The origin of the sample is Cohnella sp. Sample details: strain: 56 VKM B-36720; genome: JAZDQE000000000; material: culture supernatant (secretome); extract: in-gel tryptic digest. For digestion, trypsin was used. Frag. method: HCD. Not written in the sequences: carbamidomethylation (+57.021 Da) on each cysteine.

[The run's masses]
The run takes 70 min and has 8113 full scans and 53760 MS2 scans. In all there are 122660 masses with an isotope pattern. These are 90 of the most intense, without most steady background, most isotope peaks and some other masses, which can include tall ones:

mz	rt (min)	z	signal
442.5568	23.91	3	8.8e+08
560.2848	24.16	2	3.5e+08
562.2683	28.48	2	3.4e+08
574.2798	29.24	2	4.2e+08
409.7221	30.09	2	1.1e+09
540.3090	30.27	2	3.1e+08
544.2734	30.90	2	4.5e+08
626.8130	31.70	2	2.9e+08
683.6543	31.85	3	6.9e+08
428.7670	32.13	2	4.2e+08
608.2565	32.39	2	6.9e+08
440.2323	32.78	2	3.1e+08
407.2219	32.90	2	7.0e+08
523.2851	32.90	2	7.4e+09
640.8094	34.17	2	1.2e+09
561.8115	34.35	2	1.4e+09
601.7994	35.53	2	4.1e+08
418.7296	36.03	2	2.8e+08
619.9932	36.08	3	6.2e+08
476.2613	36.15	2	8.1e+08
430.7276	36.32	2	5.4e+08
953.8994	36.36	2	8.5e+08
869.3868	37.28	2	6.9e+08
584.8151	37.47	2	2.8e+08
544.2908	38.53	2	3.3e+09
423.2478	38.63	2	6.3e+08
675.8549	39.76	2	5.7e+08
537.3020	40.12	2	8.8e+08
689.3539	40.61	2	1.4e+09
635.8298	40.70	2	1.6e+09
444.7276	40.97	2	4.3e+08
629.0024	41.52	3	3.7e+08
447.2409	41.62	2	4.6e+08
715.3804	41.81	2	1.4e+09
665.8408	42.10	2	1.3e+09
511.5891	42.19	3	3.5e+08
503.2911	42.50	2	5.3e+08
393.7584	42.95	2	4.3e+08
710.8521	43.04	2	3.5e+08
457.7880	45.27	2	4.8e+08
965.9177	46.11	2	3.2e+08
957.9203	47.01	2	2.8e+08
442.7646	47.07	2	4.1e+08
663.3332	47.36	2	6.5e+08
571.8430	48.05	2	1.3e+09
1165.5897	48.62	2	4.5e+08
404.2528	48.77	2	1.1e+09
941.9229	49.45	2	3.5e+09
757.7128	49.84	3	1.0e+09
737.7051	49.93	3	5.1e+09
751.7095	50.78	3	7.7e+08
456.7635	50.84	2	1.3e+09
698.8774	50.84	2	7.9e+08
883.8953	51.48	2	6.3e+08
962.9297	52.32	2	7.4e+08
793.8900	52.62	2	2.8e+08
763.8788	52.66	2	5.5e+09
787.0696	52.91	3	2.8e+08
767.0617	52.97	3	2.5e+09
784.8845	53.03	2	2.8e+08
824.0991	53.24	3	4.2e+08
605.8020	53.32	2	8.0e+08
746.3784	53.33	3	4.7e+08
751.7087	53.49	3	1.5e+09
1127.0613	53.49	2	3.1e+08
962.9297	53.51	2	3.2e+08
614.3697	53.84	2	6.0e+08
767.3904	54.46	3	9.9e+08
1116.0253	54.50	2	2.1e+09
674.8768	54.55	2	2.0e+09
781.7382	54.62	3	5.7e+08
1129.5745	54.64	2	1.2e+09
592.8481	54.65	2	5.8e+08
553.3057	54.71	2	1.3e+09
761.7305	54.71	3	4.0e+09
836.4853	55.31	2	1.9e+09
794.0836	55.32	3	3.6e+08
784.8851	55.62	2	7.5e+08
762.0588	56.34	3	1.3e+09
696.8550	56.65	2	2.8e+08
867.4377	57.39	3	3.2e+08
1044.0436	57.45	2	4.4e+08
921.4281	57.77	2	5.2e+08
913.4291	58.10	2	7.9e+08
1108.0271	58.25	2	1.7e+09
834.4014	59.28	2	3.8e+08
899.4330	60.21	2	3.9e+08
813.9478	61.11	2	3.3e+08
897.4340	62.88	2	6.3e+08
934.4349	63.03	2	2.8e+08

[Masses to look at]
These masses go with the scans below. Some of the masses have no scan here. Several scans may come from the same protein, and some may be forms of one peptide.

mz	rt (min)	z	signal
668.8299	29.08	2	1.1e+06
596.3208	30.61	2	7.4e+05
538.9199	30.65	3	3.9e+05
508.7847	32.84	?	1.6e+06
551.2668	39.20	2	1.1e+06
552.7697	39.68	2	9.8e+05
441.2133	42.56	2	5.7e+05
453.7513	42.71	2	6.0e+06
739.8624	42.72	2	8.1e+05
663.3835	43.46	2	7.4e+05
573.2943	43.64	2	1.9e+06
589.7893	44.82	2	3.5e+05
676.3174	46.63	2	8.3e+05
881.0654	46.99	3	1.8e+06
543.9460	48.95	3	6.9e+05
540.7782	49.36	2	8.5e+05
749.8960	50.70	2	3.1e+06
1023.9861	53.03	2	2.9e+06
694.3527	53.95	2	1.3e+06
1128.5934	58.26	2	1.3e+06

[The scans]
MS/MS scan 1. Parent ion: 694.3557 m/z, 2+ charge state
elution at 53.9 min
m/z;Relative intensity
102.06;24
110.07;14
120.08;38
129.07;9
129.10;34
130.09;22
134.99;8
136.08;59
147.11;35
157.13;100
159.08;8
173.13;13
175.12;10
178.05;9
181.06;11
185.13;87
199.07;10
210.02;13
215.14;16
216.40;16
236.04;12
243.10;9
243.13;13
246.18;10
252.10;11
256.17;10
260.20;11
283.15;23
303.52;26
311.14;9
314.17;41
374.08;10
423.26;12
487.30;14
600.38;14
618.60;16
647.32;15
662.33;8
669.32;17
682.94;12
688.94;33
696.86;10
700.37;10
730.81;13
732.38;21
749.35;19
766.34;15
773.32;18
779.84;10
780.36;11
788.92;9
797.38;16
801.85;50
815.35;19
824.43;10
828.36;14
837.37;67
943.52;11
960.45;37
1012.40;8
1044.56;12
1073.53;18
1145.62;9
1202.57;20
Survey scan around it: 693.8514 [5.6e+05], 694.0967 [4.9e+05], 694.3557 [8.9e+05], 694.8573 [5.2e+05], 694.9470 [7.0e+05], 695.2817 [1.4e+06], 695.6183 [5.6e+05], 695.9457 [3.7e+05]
Top hit: ALELYQDMYLK with an M+1 precursor (99%)
Protein: Sugar ABC transporter substrate-binding protein (KB449_30945, A0ABT6TSU7, Cohnella hashimotonis)
Peak identities: {"102.06": "imm(E)", "129.10": "y1-H2O", "130.09": "y1-NH3", "136.08": "imm(Y)", "147.11": "y1", "157.13": "a2", "185.13": "b2", "260.20": "y2", "314.17": "b3", "423.26": "y3", "669.32": "y5", "700.37": "b6-H2O", "780.36": "y6-NH3", "797.38": "y6", "960.45": "y7", "1073.53": "y8", "1202.57": "y9"}

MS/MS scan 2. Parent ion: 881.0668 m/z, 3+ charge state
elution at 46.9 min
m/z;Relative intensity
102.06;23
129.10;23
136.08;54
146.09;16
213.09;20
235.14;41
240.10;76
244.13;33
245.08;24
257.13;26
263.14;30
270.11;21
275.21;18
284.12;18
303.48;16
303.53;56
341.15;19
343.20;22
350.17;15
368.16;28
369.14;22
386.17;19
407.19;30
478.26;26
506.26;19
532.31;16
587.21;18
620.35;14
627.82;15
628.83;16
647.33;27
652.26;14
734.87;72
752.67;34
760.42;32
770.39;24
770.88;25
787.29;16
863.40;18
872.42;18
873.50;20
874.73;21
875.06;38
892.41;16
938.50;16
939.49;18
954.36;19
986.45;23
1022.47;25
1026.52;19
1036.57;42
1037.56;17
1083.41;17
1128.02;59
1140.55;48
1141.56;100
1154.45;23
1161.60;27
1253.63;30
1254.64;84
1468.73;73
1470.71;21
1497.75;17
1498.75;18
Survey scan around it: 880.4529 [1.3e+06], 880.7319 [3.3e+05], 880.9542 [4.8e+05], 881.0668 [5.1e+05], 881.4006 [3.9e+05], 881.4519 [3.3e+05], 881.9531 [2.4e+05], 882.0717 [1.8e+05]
Top hit: QQEPDAGMDQ(deam)APDGYYILNEEKK with an M+1 precursor (90%)
Protein: DUF4309 domain-containing protein (KB449_03250, A0ABT6TAU9, Cohnella hashimotonis)
Peak identities: {"102.06": "imm(E)", "129.10": "y1-H2O", "136.08": "imm(Y)", "213.09": "internal-PD", "240.10": "b2-NH3", "245.08": "internal-DQ(deam)", "257.13": "b2", "270.11": "internal-PDG", "275.21": "y2", "284.12": "internal-PDA", "341.15": "internal-PDAG", "368.16": "b3-H2O", "369.14": "b3-NH3", "386.17": "b3", "587.21": "internal-PDAGMD", "628.83": "y10^2", "647.33": "y5", "652.26": "b6-NH3", "734.87": "y12^2", "760.42": "y6", "770.39": "y13^2", "770.88": "y13^2 13C", "873.50": "y7", "874.73": "prec-H2O^3", "875.06": "prec-NH3^3", "892.41": "y15^2", "954.36": "b9-H2O", "986.45": "y17^2", "1036.57": "y8", "1083.41": "b10-H2O", "1128.02": "y20^2", "1154.45": "b11-H2O", "1468.73": "y12"}

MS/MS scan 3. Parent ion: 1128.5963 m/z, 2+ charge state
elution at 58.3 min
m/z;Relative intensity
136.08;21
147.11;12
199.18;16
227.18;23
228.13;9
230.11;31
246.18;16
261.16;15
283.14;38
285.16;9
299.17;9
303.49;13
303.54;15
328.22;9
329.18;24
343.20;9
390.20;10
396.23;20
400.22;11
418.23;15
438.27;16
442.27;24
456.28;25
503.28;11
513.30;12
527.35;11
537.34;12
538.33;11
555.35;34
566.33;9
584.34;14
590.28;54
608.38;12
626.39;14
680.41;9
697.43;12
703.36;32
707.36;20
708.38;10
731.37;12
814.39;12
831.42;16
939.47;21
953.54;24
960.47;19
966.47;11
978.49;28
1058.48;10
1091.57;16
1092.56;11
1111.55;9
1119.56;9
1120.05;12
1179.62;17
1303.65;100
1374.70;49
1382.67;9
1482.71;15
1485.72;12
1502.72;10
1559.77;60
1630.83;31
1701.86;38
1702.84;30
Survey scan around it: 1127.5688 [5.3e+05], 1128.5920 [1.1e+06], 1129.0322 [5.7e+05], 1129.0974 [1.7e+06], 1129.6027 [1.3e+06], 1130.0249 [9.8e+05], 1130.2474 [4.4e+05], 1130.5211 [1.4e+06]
Top hit: LLTQVAAGQAPDIFQIGDGDVK (99%)
Protein: Sugar ABC transporter substrate-binding protein (KB449_30945, A0ABT6TSU7, Cohnella hashimotonis)
Peak identities: {"147.11": "y1", "199.18": "a2", "227.18": "b2", "228.13": "internal-QV", "230.11": "internal-TQ", "246.18": "y2", "299.17": "internal-QVA", "328.22": "b3", "329.18": "internal-TQV", "343.20": "y3-H2O", "400.22": "y4-H2O", "418.23": "y4", "438.27": "b4-H2O", "442.27": "internal-LTQV", "456.28": "b4", "527.35": "a5", "537.34": "b5-H2O", "538.33": "b5-NH3", "555.35": "b5", "590.28": "y6", "608.38": "b6-H2O", "626.39": "b6", "680.41": "b7-NH3", "697.43": "b7", "703.36": "y7", "814.39": "y8-NH3", "831.42": "y8", "953.54": "b10", "960.47": "y9-H2O", "978.49": "y9", "1091.57": "y10", "1303.65": "y12", "1374.70": "y13", "1485.72": "y14-NH3", "1559.77": "y15"}

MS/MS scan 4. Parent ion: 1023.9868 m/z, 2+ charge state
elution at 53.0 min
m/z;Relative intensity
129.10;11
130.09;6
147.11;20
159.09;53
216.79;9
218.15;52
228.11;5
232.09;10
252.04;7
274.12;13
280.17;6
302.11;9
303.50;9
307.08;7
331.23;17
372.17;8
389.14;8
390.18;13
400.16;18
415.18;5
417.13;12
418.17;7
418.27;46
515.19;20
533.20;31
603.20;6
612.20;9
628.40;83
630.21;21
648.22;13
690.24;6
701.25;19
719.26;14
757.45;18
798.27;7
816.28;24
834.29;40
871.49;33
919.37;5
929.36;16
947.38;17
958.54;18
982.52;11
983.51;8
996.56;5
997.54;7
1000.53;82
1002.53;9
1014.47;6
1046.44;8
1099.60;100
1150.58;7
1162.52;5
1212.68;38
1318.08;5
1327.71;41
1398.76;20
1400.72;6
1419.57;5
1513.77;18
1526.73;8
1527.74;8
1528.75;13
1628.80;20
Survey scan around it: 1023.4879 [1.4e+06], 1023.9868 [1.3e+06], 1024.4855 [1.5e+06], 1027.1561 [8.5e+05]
Top hit: SGSWDDADIVENEPISIAK with an M+1 precursor (99%)
Protein: DUF4309 domain-containing protein (KB449_03250, A0ABT6TAU9, Cohnella hashimotonis)
Peak identities: {"129.10": "y1-H2O", "130.09": "y1-NH3", "147.11": "y1", "159.09": "imm(W)", "218.15": "y2", "232.09": "b3", "274.12": "internal-SW", "331.23": "y3", "389.14": "internal-SWD", "400.16": "b4-H2O", "415.18": "internal-DADI", "418.17": "b4", "418.27": "y4", "515.19": "b5-H2O", "533.20": "b5", "628.40": "y6", "630.21": "b6-H2O", "648.22": "b6", "701.25": "b7-H2O", "719.26": "b7", "757.45": "y7", "816.28": "b8-H2O", "834.29": "b8", "871.49": "y8", "929.36": "b9-H2O", "947.38": "b9", "982.52": "y9-H2O", "983.51": "y9-NH3", "1000.53": "y9", "1014.47": "prec-H2O^2", "1046.44": "b10", "1099.60": "y10", "1212.68": "y11", "1327.71": "y12", "1398.76": "y13", "1513.77": "y14", "1628.80": "y15"}

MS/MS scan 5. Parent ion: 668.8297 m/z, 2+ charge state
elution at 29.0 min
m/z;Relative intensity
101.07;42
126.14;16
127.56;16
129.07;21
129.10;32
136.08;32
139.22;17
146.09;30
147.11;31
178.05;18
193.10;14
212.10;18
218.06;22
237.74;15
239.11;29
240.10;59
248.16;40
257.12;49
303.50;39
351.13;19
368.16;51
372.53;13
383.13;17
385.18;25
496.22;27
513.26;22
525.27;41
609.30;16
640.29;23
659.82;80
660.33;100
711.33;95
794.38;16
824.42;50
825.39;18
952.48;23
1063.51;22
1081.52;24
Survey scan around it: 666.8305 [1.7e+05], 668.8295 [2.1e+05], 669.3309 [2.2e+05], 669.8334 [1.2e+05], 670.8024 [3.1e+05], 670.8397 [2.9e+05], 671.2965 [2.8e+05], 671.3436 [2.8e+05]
Top hit: QQQQIADNYTK (99%)
Protein: Sugar ABC transporter substrate-binding protein (KB449_30945, A0ABT6TSU7, Cohnella hashimotonis)
Peak identities: {"101.07": "a1", "129.10": "y1-H2O", "136.08": "imm(Y)", "147.11": "y1", "239.11": "b2-H2O", "240.10": "b2-NH3", "248.16": "y2", "257.12": "b2", "368.16": "b3-NH3", "385.18": "b3", "496.22": "b4-NH3", "525.27": "y4", "609.30": "b5-NH3", "640.29": "y5", "659.82": "prec-H2O^2", "660.33": "prec-H2O^2 13C", "711.33": "y6", "794.38": "b7-H2O", "824.42": "y7", "952.48": "y8", "1063.51": "y9-NH3"}

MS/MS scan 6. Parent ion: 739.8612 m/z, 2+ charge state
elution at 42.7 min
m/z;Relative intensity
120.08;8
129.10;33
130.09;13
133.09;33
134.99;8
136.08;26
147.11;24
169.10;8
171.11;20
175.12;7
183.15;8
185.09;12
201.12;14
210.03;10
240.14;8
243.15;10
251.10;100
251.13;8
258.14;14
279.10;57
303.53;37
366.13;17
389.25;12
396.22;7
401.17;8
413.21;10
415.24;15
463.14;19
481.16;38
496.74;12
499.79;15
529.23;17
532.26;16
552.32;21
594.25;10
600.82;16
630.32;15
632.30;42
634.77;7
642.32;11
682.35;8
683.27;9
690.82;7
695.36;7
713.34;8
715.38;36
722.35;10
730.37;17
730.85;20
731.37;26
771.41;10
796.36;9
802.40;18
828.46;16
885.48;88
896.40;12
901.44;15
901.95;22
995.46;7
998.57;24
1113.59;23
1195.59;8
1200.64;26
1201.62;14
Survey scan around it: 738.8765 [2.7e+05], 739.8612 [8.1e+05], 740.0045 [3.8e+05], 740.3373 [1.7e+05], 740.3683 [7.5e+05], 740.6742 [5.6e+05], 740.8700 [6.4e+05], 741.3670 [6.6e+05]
Top hit: DYSDIAVYYNKK (99%)
Protein: Sugar ABC transporter substrate-binding protein (KB449_30945, A0ABT6TSU7, Cohnella hashimotonis)
Peak identities: {"129.10": "y1-H2O", "130.09": "y1-NH3", "136.08": "imm(Y)", "147.11": "y1", "171.11": "internal-AV", "243.15": "internal-NK", "251.10": "a2", "279.10": "b2", "366.13": "b3", "389.25": "y3", "463.14": "b4-H2O", "481.16": "b4", "499.79": "y8^2", "552.32": "y4", "594.25": "b5", "600.82": "y10^2", "682.35": "y11^2", "715.38": "y5", "730.85": "prec-H2O^2", "885.48": "y7", "998.57": "y8", "1113.59": "y9"}

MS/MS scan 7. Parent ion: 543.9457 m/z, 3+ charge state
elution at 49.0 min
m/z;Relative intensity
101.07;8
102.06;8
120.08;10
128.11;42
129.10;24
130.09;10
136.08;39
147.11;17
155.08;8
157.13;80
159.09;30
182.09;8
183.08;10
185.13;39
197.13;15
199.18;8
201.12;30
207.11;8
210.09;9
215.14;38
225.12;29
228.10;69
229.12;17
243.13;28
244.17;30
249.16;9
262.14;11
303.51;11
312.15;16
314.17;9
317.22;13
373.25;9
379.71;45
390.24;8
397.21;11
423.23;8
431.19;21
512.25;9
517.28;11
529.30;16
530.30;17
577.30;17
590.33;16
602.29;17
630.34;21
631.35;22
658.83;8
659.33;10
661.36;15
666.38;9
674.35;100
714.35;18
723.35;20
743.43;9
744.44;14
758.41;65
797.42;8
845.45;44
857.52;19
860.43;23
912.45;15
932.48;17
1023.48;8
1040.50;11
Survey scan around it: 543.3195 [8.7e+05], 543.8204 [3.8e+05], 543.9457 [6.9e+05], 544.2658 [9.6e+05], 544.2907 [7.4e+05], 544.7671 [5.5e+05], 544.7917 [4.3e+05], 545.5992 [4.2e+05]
Top hit: ALELYQDMYLKDK (99%)
Protein: Sugar ABC transporter substrate-binding protein (KB449_30945, A0ABT6TSU7, Cohnella hashimotonis)
Peak identities: {"101.07": "imm(Q)", "102.06": "imm(E)", "129.10": "y1-H2O", "130.09": "y1-NH3", "136.08": "imm(Y)", "147.11": "y1", "157.13": "a2", "185.13": "b2", "262.14": "y2", "314.17": "b3", "390.24": "y3", "512.25": "y8-NH3^2", "602.29": "y9^2", "658.83": "y10^2", "659.33": "y10^2 13C", "666.38": "y5", "714.35": "y11-H2O^2", "723.35": "y11^2", "797.42": "y6", "912.45": "y7", "1023.48": "y8-NH3", "1040.50": "y8"}

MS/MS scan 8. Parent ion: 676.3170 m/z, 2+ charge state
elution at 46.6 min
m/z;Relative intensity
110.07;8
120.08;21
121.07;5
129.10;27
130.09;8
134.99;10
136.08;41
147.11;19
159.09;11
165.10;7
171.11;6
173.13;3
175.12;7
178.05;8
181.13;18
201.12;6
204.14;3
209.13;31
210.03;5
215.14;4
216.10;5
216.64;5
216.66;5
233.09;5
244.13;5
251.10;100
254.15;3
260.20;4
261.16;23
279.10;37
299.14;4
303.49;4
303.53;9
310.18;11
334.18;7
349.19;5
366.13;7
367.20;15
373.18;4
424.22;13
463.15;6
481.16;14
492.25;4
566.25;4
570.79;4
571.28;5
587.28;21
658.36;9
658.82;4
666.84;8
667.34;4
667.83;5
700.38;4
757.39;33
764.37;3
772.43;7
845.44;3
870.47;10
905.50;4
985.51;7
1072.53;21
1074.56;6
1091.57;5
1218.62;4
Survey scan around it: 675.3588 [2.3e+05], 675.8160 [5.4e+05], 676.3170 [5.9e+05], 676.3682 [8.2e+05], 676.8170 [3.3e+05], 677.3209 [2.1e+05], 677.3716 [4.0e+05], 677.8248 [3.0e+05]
Top hit: DYSDIAVYYNK with an M+1 precursor (99%)
Protein: Sugar ABC transporter substrate-binding protein (KB449_30945, A0ABT6TSU7, Cohnella hashimotonis)
Peak identities: {"129.10": "y1-H2O", "130.09": "y1-NH3", "136.08": "imm(Y)", "147.11": "y1", "171.11": "internal-AV", "244.13": "y2-NH3", "251.10": "a2", "261.16": "y2", "279.10": "b2", "334.18": "internal-AVY", "366.13": "b3", "424.22": "y3", "463.15": "b4-H2O", "481.16": "b4", "587.28": "y4", "757.39": "y6", "870.47": "y7", "985.51": "y8", "1072.53": "y9"}

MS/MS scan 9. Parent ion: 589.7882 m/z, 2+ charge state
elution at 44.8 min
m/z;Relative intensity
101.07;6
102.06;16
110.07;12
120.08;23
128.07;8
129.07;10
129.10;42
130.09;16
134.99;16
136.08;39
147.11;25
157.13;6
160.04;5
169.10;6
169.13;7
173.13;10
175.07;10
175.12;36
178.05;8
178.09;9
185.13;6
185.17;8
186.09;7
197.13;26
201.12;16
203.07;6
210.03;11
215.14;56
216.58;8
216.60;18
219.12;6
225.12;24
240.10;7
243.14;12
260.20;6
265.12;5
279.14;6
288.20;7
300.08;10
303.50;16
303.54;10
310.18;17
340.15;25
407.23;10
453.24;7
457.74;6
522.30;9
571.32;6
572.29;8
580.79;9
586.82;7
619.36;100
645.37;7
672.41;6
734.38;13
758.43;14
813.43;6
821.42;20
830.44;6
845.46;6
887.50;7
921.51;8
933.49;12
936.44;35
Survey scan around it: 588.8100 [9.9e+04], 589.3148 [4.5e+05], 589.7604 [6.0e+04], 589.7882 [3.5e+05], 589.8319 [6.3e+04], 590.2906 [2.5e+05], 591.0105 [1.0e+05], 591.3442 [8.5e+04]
Top hit: ELDSDPSFIR (99%)
Protein: SpoVR family protein (KB449_07050, A0ABT6TD19, Cohnella hashimotonis)
Peak identities: {"102.06": "a1", "120.08": "imm(F)", "175.07": "internal-DS-CO", "175.12": "y1", "203.07": "internal-DS", "215.14": "a2", "225.12": "b2-H2O", "243.14": "b2", "288.20": "y2", "310.18": "y5^2", "340.15": "b3-H2O", "522.30": "y4", "580.79": "prec-H2O^2", "619.36": "y5", "734.38": "y6", "821.42": "y7", "936.44": "y8"}

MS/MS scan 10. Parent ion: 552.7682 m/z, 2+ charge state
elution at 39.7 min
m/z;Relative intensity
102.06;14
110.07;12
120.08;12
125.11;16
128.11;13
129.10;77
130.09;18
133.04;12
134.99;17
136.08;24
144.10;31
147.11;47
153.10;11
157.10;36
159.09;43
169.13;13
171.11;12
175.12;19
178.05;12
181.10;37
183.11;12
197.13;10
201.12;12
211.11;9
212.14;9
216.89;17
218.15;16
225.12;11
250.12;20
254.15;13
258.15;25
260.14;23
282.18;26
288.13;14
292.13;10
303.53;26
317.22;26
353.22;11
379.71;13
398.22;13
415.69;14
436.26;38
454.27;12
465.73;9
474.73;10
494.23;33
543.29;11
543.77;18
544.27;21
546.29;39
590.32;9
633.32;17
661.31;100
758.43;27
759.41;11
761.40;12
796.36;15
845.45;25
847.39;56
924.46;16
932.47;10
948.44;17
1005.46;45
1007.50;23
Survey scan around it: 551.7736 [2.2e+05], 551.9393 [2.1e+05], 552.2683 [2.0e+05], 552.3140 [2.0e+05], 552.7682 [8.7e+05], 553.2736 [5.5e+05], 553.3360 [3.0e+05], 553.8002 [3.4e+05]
Top hit: VGTWDGGDGLK (99%)
Protein: Sugar ABC transporter substrate-binding protein (KB449_30945, A0ABT6TSU7, Cohnella hashimotonis)
Peak identities: {"129.10": "a2", "130.09": "y1-NH3", "147.11": "y1", "157.10": "b2", "159.09": "imm(W)", "171.11": "internal-GL", "258.15": "b3", "260.14": "internal-TW-CO", "288.13": "internal-TW", "317.22": "y3", "415.69": "y8-NH3^2", "474.73": "y9^2", "494.23": "y10-H2O^2", "546.29": "y6", "661.31": "y7", "847.39": "y8", "948.44": "y9", "1005.46": "y10"}

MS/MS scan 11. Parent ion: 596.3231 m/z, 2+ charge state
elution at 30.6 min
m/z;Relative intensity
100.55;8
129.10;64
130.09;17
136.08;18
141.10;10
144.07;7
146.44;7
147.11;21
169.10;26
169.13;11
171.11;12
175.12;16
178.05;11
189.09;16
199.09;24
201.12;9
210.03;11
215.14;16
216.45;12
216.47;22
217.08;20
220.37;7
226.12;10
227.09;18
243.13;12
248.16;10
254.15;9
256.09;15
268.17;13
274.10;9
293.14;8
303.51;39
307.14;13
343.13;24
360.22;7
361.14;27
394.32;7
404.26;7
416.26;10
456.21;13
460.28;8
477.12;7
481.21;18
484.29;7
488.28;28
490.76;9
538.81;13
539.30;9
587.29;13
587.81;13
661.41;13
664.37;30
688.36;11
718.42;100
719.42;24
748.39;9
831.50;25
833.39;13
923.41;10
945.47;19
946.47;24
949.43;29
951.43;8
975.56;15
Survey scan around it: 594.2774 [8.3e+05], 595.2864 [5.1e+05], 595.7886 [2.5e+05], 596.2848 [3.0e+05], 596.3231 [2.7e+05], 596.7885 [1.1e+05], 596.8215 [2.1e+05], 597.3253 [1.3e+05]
Top hit: DTGSIGGSITKR (99%)
Protein: Alpha/beta-type small acid-soluble spore protein (KB449_19255, A0ABT6TJV1, Cohnella hashimotonis)
Peak identities: {"175.12": "y1", "189.09": "a2", "217.08": "b2", "256.09": "b3-H2O", "274.10": "b3", "343.13": "b4-H2O", "361.14": "b4", "404.26": "y3", "416.26": "y8^2", "456.21": "b5-H2O", "488.28": "y10^2", "538.81": "y11^2", "587.81": "prec-NH3^2", "661.41": "y6", "718.42": "y7", "831.50": "y8", "975.56": "y10"}

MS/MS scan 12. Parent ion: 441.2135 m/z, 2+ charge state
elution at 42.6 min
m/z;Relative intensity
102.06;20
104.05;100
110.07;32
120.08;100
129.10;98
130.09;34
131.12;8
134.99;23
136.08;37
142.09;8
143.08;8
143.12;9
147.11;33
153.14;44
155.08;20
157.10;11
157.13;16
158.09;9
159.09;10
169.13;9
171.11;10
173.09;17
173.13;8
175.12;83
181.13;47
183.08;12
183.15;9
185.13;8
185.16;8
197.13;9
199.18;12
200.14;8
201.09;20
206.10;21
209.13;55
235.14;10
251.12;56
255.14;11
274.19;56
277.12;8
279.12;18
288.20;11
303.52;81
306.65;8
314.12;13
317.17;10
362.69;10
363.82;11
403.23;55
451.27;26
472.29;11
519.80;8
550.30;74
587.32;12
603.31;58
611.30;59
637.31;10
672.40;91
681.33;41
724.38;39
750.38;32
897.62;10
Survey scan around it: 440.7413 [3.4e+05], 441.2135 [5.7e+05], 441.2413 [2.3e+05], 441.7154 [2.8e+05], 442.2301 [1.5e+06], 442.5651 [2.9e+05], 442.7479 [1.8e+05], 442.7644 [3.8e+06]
Top hit: EAMFEVR (98%)
Protein: SpoVR family protein (KB449_07050, A0ABT6TD19, Cohnella hashimotonis)
Peak identities: {"102.06": "a1", "104.05": "imm(M)", "120.08": "imm(F)", "158.09": "y1-NH3", "173.09": "a2", "175.12": "y1", "183.08": "b2-H2O", "201.09": "b2", "274.19": "y2", "314.12": "b3-H2O", "403.23": "y3", "550.30": "y4", "681.33": "y5"}

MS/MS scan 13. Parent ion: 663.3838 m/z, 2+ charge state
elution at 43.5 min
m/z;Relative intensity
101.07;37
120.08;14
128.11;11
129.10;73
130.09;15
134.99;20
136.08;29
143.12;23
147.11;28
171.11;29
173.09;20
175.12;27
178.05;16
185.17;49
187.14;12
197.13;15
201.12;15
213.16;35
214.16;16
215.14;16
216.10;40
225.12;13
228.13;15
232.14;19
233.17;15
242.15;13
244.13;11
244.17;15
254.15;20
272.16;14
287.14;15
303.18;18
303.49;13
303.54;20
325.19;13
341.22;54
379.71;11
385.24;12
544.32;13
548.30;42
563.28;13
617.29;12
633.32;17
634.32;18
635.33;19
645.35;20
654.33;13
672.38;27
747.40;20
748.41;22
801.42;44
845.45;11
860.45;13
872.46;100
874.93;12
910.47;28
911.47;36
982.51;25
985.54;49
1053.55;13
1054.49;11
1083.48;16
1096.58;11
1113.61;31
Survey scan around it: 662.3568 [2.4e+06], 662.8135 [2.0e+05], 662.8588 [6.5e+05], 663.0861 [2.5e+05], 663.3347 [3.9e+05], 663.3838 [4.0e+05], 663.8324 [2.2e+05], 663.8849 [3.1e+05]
Top hit: LVQIAEQQLAGR (99%)
Protein: Alpha/beta-type small acid-soluble spore protein (KB449_19255, A0ABT6TJV1, Cohnella hashimotonis)
Peak identities: {"101.07": "imm(Q)", "175.12": "y1", "185.17": "a2", "213.16": "b2", "232.14": "y2", "242.15": "internal-LAG", "303.18": "y3", "341.22": "b3", "544.32": "y5", "548.30": "y10-H2O^2", "672.38": "y6", "801.42": "y7", "872.46": "y8", "985.54": "y9", "1096.58": "y10-NH3", "1113.61": "y10"}

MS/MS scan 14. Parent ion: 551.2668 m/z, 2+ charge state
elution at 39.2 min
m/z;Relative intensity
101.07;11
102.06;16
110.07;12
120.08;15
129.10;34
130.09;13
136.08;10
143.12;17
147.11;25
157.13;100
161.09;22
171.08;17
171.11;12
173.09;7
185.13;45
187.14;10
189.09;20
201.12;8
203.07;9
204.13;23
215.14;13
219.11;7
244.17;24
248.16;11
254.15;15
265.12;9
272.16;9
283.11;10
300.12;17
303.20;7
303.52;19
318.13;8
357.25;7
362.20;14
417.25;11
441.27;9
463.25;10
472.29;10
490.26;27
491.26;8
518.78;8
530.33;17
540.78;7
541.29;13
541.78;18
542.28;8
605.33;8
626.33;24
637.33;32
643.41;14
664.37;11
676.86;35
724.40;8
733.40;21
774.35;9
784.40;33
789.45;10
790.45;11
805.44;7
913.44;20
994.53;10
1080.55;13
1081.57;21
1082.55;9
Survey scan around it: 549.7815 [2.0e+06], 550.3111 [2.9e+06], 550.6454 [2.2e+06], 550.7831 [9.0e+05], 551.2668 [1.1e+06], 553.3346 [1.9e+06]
Top hit: TSEFFGASGAK (99%)
Protein: Sugar ABC transporter substrate-binding protein (KB449_30945, A0ABT6TSU7, Cohnella hashimotonis)
Peak identities: {"102.06": "imm(E)", "120.08": "imm(F)", "129.10": "y1-H2O", "130.09": "y1-NH3", "147.11": "y1", "161.09": "a2", "171.08": "b2-H2O", "189.09": "b2", "201.12": "y2-NH3", "300.12": "b3-H2O", "318.13": "b3", "362.20": "y4", "490.26": "y6", "637.33": "y7", "784.40": "y8", "913.44": "y9"}

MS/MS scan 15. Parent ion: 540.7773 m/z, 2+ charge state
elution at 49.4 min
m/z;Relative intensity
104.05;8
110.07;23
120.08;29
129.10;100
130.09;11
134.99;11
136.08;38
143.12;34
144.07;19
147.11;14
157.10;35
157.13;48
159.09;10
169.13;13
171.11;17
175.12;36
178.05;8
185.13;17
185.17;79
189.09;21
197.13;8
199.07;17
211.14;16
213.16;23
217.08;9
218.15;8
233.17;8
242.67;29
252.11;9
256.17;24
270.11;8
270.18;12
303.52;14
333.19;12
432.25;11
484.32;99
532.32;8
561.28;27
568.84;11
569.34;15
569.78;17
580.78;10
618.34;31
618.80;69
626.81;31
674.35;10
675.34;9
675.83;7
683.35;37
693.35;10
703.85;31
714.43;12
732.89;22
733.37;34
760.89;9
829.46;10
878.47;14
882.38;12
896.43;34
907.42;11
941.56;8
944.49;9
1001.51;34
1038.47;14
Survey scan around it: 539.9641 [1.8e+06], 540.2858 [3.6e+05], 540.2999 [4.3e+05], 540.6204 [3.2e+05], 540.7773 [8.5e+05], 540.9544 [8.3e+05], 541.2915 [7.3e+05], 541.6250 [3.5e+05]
Top hit: ALYDWVGTR (90%)
Protein: Transglutaminase-like domain-containing protein (KB449_04705, A0ABT6TEH1, Cohnella hashimotonis)
Peak identities: {"136.08": "imm(Y)", "157.13": "a2", "159.09": "imm(W)", "175.12": "y1", "185.13": "b2", "333.19": "y3", "432.25": "y4", "618.34": "y5", "896.43": "y7"}
Likely also present: GVVLGGHGDDMVPLVR (3+, m/z 540.95): b2 157.10, b3 256.17, y4 484.32, y6 714.43, y7 829.46, b10 907.42, y8 944.49, y9 1001.51, b11 1038.47

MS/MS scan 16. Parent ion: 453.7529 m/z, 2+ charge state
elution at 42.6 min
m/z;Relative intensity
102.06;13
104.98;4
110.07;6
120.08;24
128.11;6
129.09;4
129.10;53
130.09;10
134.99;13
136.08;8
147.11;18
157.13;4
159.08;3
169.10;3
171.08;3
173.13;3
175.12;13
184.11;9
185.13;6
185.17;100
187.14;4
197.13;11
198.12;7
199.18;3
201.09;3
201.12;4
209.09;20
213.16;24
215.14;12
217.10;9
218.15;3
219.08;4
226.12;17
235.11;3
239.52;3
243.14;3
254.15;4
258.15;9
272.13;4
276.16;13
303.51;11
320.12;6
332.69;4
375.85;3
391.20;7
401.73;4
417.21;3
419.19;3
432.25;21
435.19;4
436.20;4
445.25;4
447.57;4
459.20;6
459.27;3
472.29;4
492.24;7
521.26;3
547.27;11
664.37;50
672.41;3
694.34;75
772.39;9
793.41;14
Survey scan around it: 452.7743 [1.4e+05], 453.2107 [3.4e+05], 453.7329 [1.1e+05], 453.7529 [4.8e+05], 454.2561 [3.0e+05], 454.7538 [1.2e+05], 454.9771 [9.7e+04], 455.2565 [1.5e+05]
Top hit: LVFDGVEK (95%)
Protein: Copper amine oxidase N-terminal domain-containing protein (KB449_35735, A0ABT6TX08, Cohnella hashimotonis)
Peak identities: {"102.06": "imm(E)", "120.08": "imm(F)", "129.10": "y1-H2O", "130.09": "y1-NH3", "147.11": "y1", "185.17": "a2", "213.16": "b2", "258.15": "y2-H2O", "272.13": "internal-DGV", "276.16": "y2", "320.12": "internal-FDG", "419.19": "internal-VFDG", "432.25": "y4", "547.27": "y5", "694.34": "y6", "793.41": "y7"}

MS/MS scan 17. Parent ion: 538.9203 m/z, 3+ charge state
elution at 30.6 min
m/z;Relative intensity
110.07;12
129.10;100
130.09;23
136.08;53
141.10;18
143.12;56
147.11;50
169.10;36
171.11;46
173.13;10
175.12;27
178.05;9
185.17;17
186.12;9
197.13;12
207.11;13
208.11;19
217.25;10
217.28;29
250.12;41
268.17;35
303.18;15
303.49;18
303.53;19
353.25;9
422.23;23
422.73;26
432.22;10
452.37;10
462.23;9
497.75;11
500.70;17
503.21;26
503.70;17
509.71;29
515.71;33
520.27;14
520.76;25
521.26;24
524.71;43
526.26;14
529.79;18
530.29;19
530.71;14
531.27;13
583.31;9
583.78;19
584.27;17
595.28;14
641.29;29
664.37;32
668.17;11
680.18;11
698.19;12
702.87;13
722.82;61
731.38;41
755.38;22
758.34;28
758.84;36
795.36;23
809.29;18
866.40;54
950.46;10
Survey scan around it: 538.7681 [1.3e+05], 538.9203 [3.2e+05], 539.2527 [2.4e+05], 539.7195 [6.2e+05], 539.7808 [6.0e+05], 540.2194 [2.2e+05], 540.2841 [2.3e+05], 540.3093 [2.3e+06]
Top hit: VAYDN(deam)GKAEAYEQR (99%)
Protein: Transglutaminase-like domain-containing protein (KB449_04705, A0ABT6TEH1, Cohnella hashimotonis)
Peak identities: {"136.08": "imm(Y)", "143.12": "a2", "171.11": "b2", "175.12": "y1", "303.18": "y2", "432.22": "y3", "497.75": "y8^2", "526.26": "y9^2", "583.78": "y10^2", "595.28": "y4", "641.29": "y11^2", "722.82": "y12^2", "758.34": "y13^2", "758.84": "y13^2 13C", "795.36": "y6", "866.40": "y7"}

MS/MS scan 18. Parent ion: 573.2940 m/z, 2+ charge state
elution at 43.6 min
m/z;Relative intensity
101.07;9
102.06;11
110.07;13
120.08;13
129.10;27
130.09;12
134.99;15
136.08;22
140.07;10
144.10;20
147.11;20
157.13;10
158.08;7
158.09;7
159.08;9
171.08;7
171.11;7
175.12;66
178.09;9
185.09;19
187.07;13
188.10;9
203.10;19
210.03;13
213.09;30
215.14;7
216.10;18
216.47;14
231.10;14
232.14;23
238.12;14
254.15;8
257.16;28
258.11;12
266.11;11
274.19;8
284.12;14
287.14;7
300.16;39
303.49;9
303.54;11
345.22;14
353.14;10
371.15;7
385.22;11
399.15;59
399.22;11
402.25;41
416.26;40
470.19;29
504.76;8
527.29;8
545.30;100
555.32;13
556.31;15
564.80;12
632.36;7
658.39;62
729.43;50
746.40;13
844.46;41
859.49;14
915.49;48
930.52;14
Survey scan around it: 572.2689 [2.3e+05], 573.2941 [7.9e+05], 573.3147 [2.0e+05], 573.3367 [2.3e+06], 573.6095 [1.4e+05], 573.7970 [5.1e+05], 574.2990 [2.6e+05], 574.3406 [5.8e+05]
Top hit: ETADAIEALGR (99%)
Protein: 3-oxoacyl-[acyl-carrier-protein] reductase (fabG, A0ABT6THG8, Cohnella hashimotonis)
Peak identities: {"102.06": "a1", "158.09": "y1-NH3", "159.08": "internal-AD-CO", "171.11": "internal-LG", "175.12": "y1", "187.07": "internal-AD", "203.10": "a2", "213.09": "b2-H2O", "231.10": "b2", "232.14": "y2", "258.11": "internal-ADA", "284.12": "b3-H2O", "300.16": "internal-DAI", "345.22": "y3", "399.15": "b4-H2O", "416.26": "y4", "470.19": "b5-H2O", "527.29": "y5-H2O", "545.30": "y5", "658.39": "y6", "729.43": "y7", "844.46": "y8", "915.49": "y9"}

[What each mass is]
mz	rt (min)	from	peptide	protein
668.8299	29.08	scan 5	QQQQIADNYTK	Sugar ABC transporter substrate-binding protein (A0ABT6TSU7)
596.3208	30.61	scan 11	DTGSIGGSITKR	Alpha/beta-type small acid-soluble spore protein (A0ABT6TJV1)
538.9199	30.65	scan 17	VAYDN(deam)GKAEAYEQR	Transglutaminase-like domain-containing protein (A0ABT6TEH1)
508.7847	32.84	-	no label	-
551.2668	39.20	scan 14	TSEFFGASGAK	Sugar ABC transporter substrate-binding protein (A0ABT6TSU7)
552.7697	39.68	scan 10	VGTWDGGDGLK	Sugar ABC transporter substrate-binding protein (A0ABT6TSU7)
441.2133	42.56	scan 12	EAMFEVR	SpoVR family protein (A0ABT6TD19)
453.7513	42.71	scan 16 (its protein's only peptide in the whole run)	LVFDGVEK	Copper amine oxidase N-terminal domain-containing protein (A0ABT6TX08) (rests on one peptide)
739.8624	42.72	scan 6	DYSDIAVYYNKK	Sugar ABC transporter substrate-binding protein (A0ABT6TSU7)
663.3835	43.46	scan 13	LVQIAEQQLAGR	Alpha/beta-type small acid-soluble spore protein (A0ABT6TJV1)
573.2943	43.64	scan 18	ETADAIEALGR	fabG
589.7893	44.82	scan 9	ELDSDPSFIR	SpoVR family protein (A0ABT6TD19)
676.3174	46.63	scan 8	DYSDIAVYYNK with an M+1 precursor	Sugar ABC transporter substrate-binding protein (A0ABT6TSU7)
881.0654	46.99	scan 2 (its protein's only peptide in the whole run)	QQEPDAGMDQ(deam)APDGYYILNEEKK with an M+1 precursor	DUF4309 domain-containing protein (A0ABT6TAU9) (rests on one peptide)
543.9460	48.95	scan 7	ALELYQDMYLKDK	Sugar ABC transporter substrate-binding protein (A0ABT6TSU7)
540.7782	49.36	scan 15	ALYDWVGTR	Transglutaminase-like domain-containing protein (A0ABT6TEH1)
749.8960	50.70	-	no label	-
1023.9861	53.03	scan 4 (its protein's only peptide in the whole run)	SGSWDDADIVENEPISIAK with an M+1 precursor	DUF4309 domain-containing protein (A0ABT6TAU9) (rests on one peptide)
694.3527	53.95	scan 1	ALELYQDMYLK with an M+1 precursor	Sugar ABC transporter substrate-binding protein (A0ABT6TSU7)
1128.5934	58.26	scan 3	LLTQVAAGQAPDIFQIGDGDVK	Sugar ABC transporter substrate-binding protein (A0ABT6TSU7)

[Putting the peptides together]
- Scans 1, 3, 5, 6, 7, 8, 10 and 14: 8 peptides of Sugar ABC transporter substrate-binding protein (KB449_30945, A0ABT6TSU7, Cohnella hashimotonis). These scans cover residues 66-87, 107-128, 174-185, 265-277 and 409-419 of its 457 residues.
- Scans 2 and 4: 2 peptides of DUF4309 domain-containing protein (KB449_03250, A0ABT6TAU9, Cohnella hashimotonis). These scans cover residues 83-105 and 125-143 of its 179 residues.
- Scans 9 and 12: 2 peptides of SpoVR family protein (KB449_07050, A0ABT6TD19, Cohnella hashimotonis). These scans cover residues 332-348 of its 466 residues.
- Scans 11 and 13: 2 peptides of Alpha/beta-type small acid-soluble spore protein (KB449_19255, A0ABT6TJV1, Cohnella hashimotonis). These scans cover residues 49-72 of its 73 residues.
- Scans 15 and 17: 2 peptides of Transglutaminase-like domain-containing protein (KB449_04705, A0ABT6TEH1, Cohnella hashimotonis). These scans cover residues 257-279 of its 373 residues.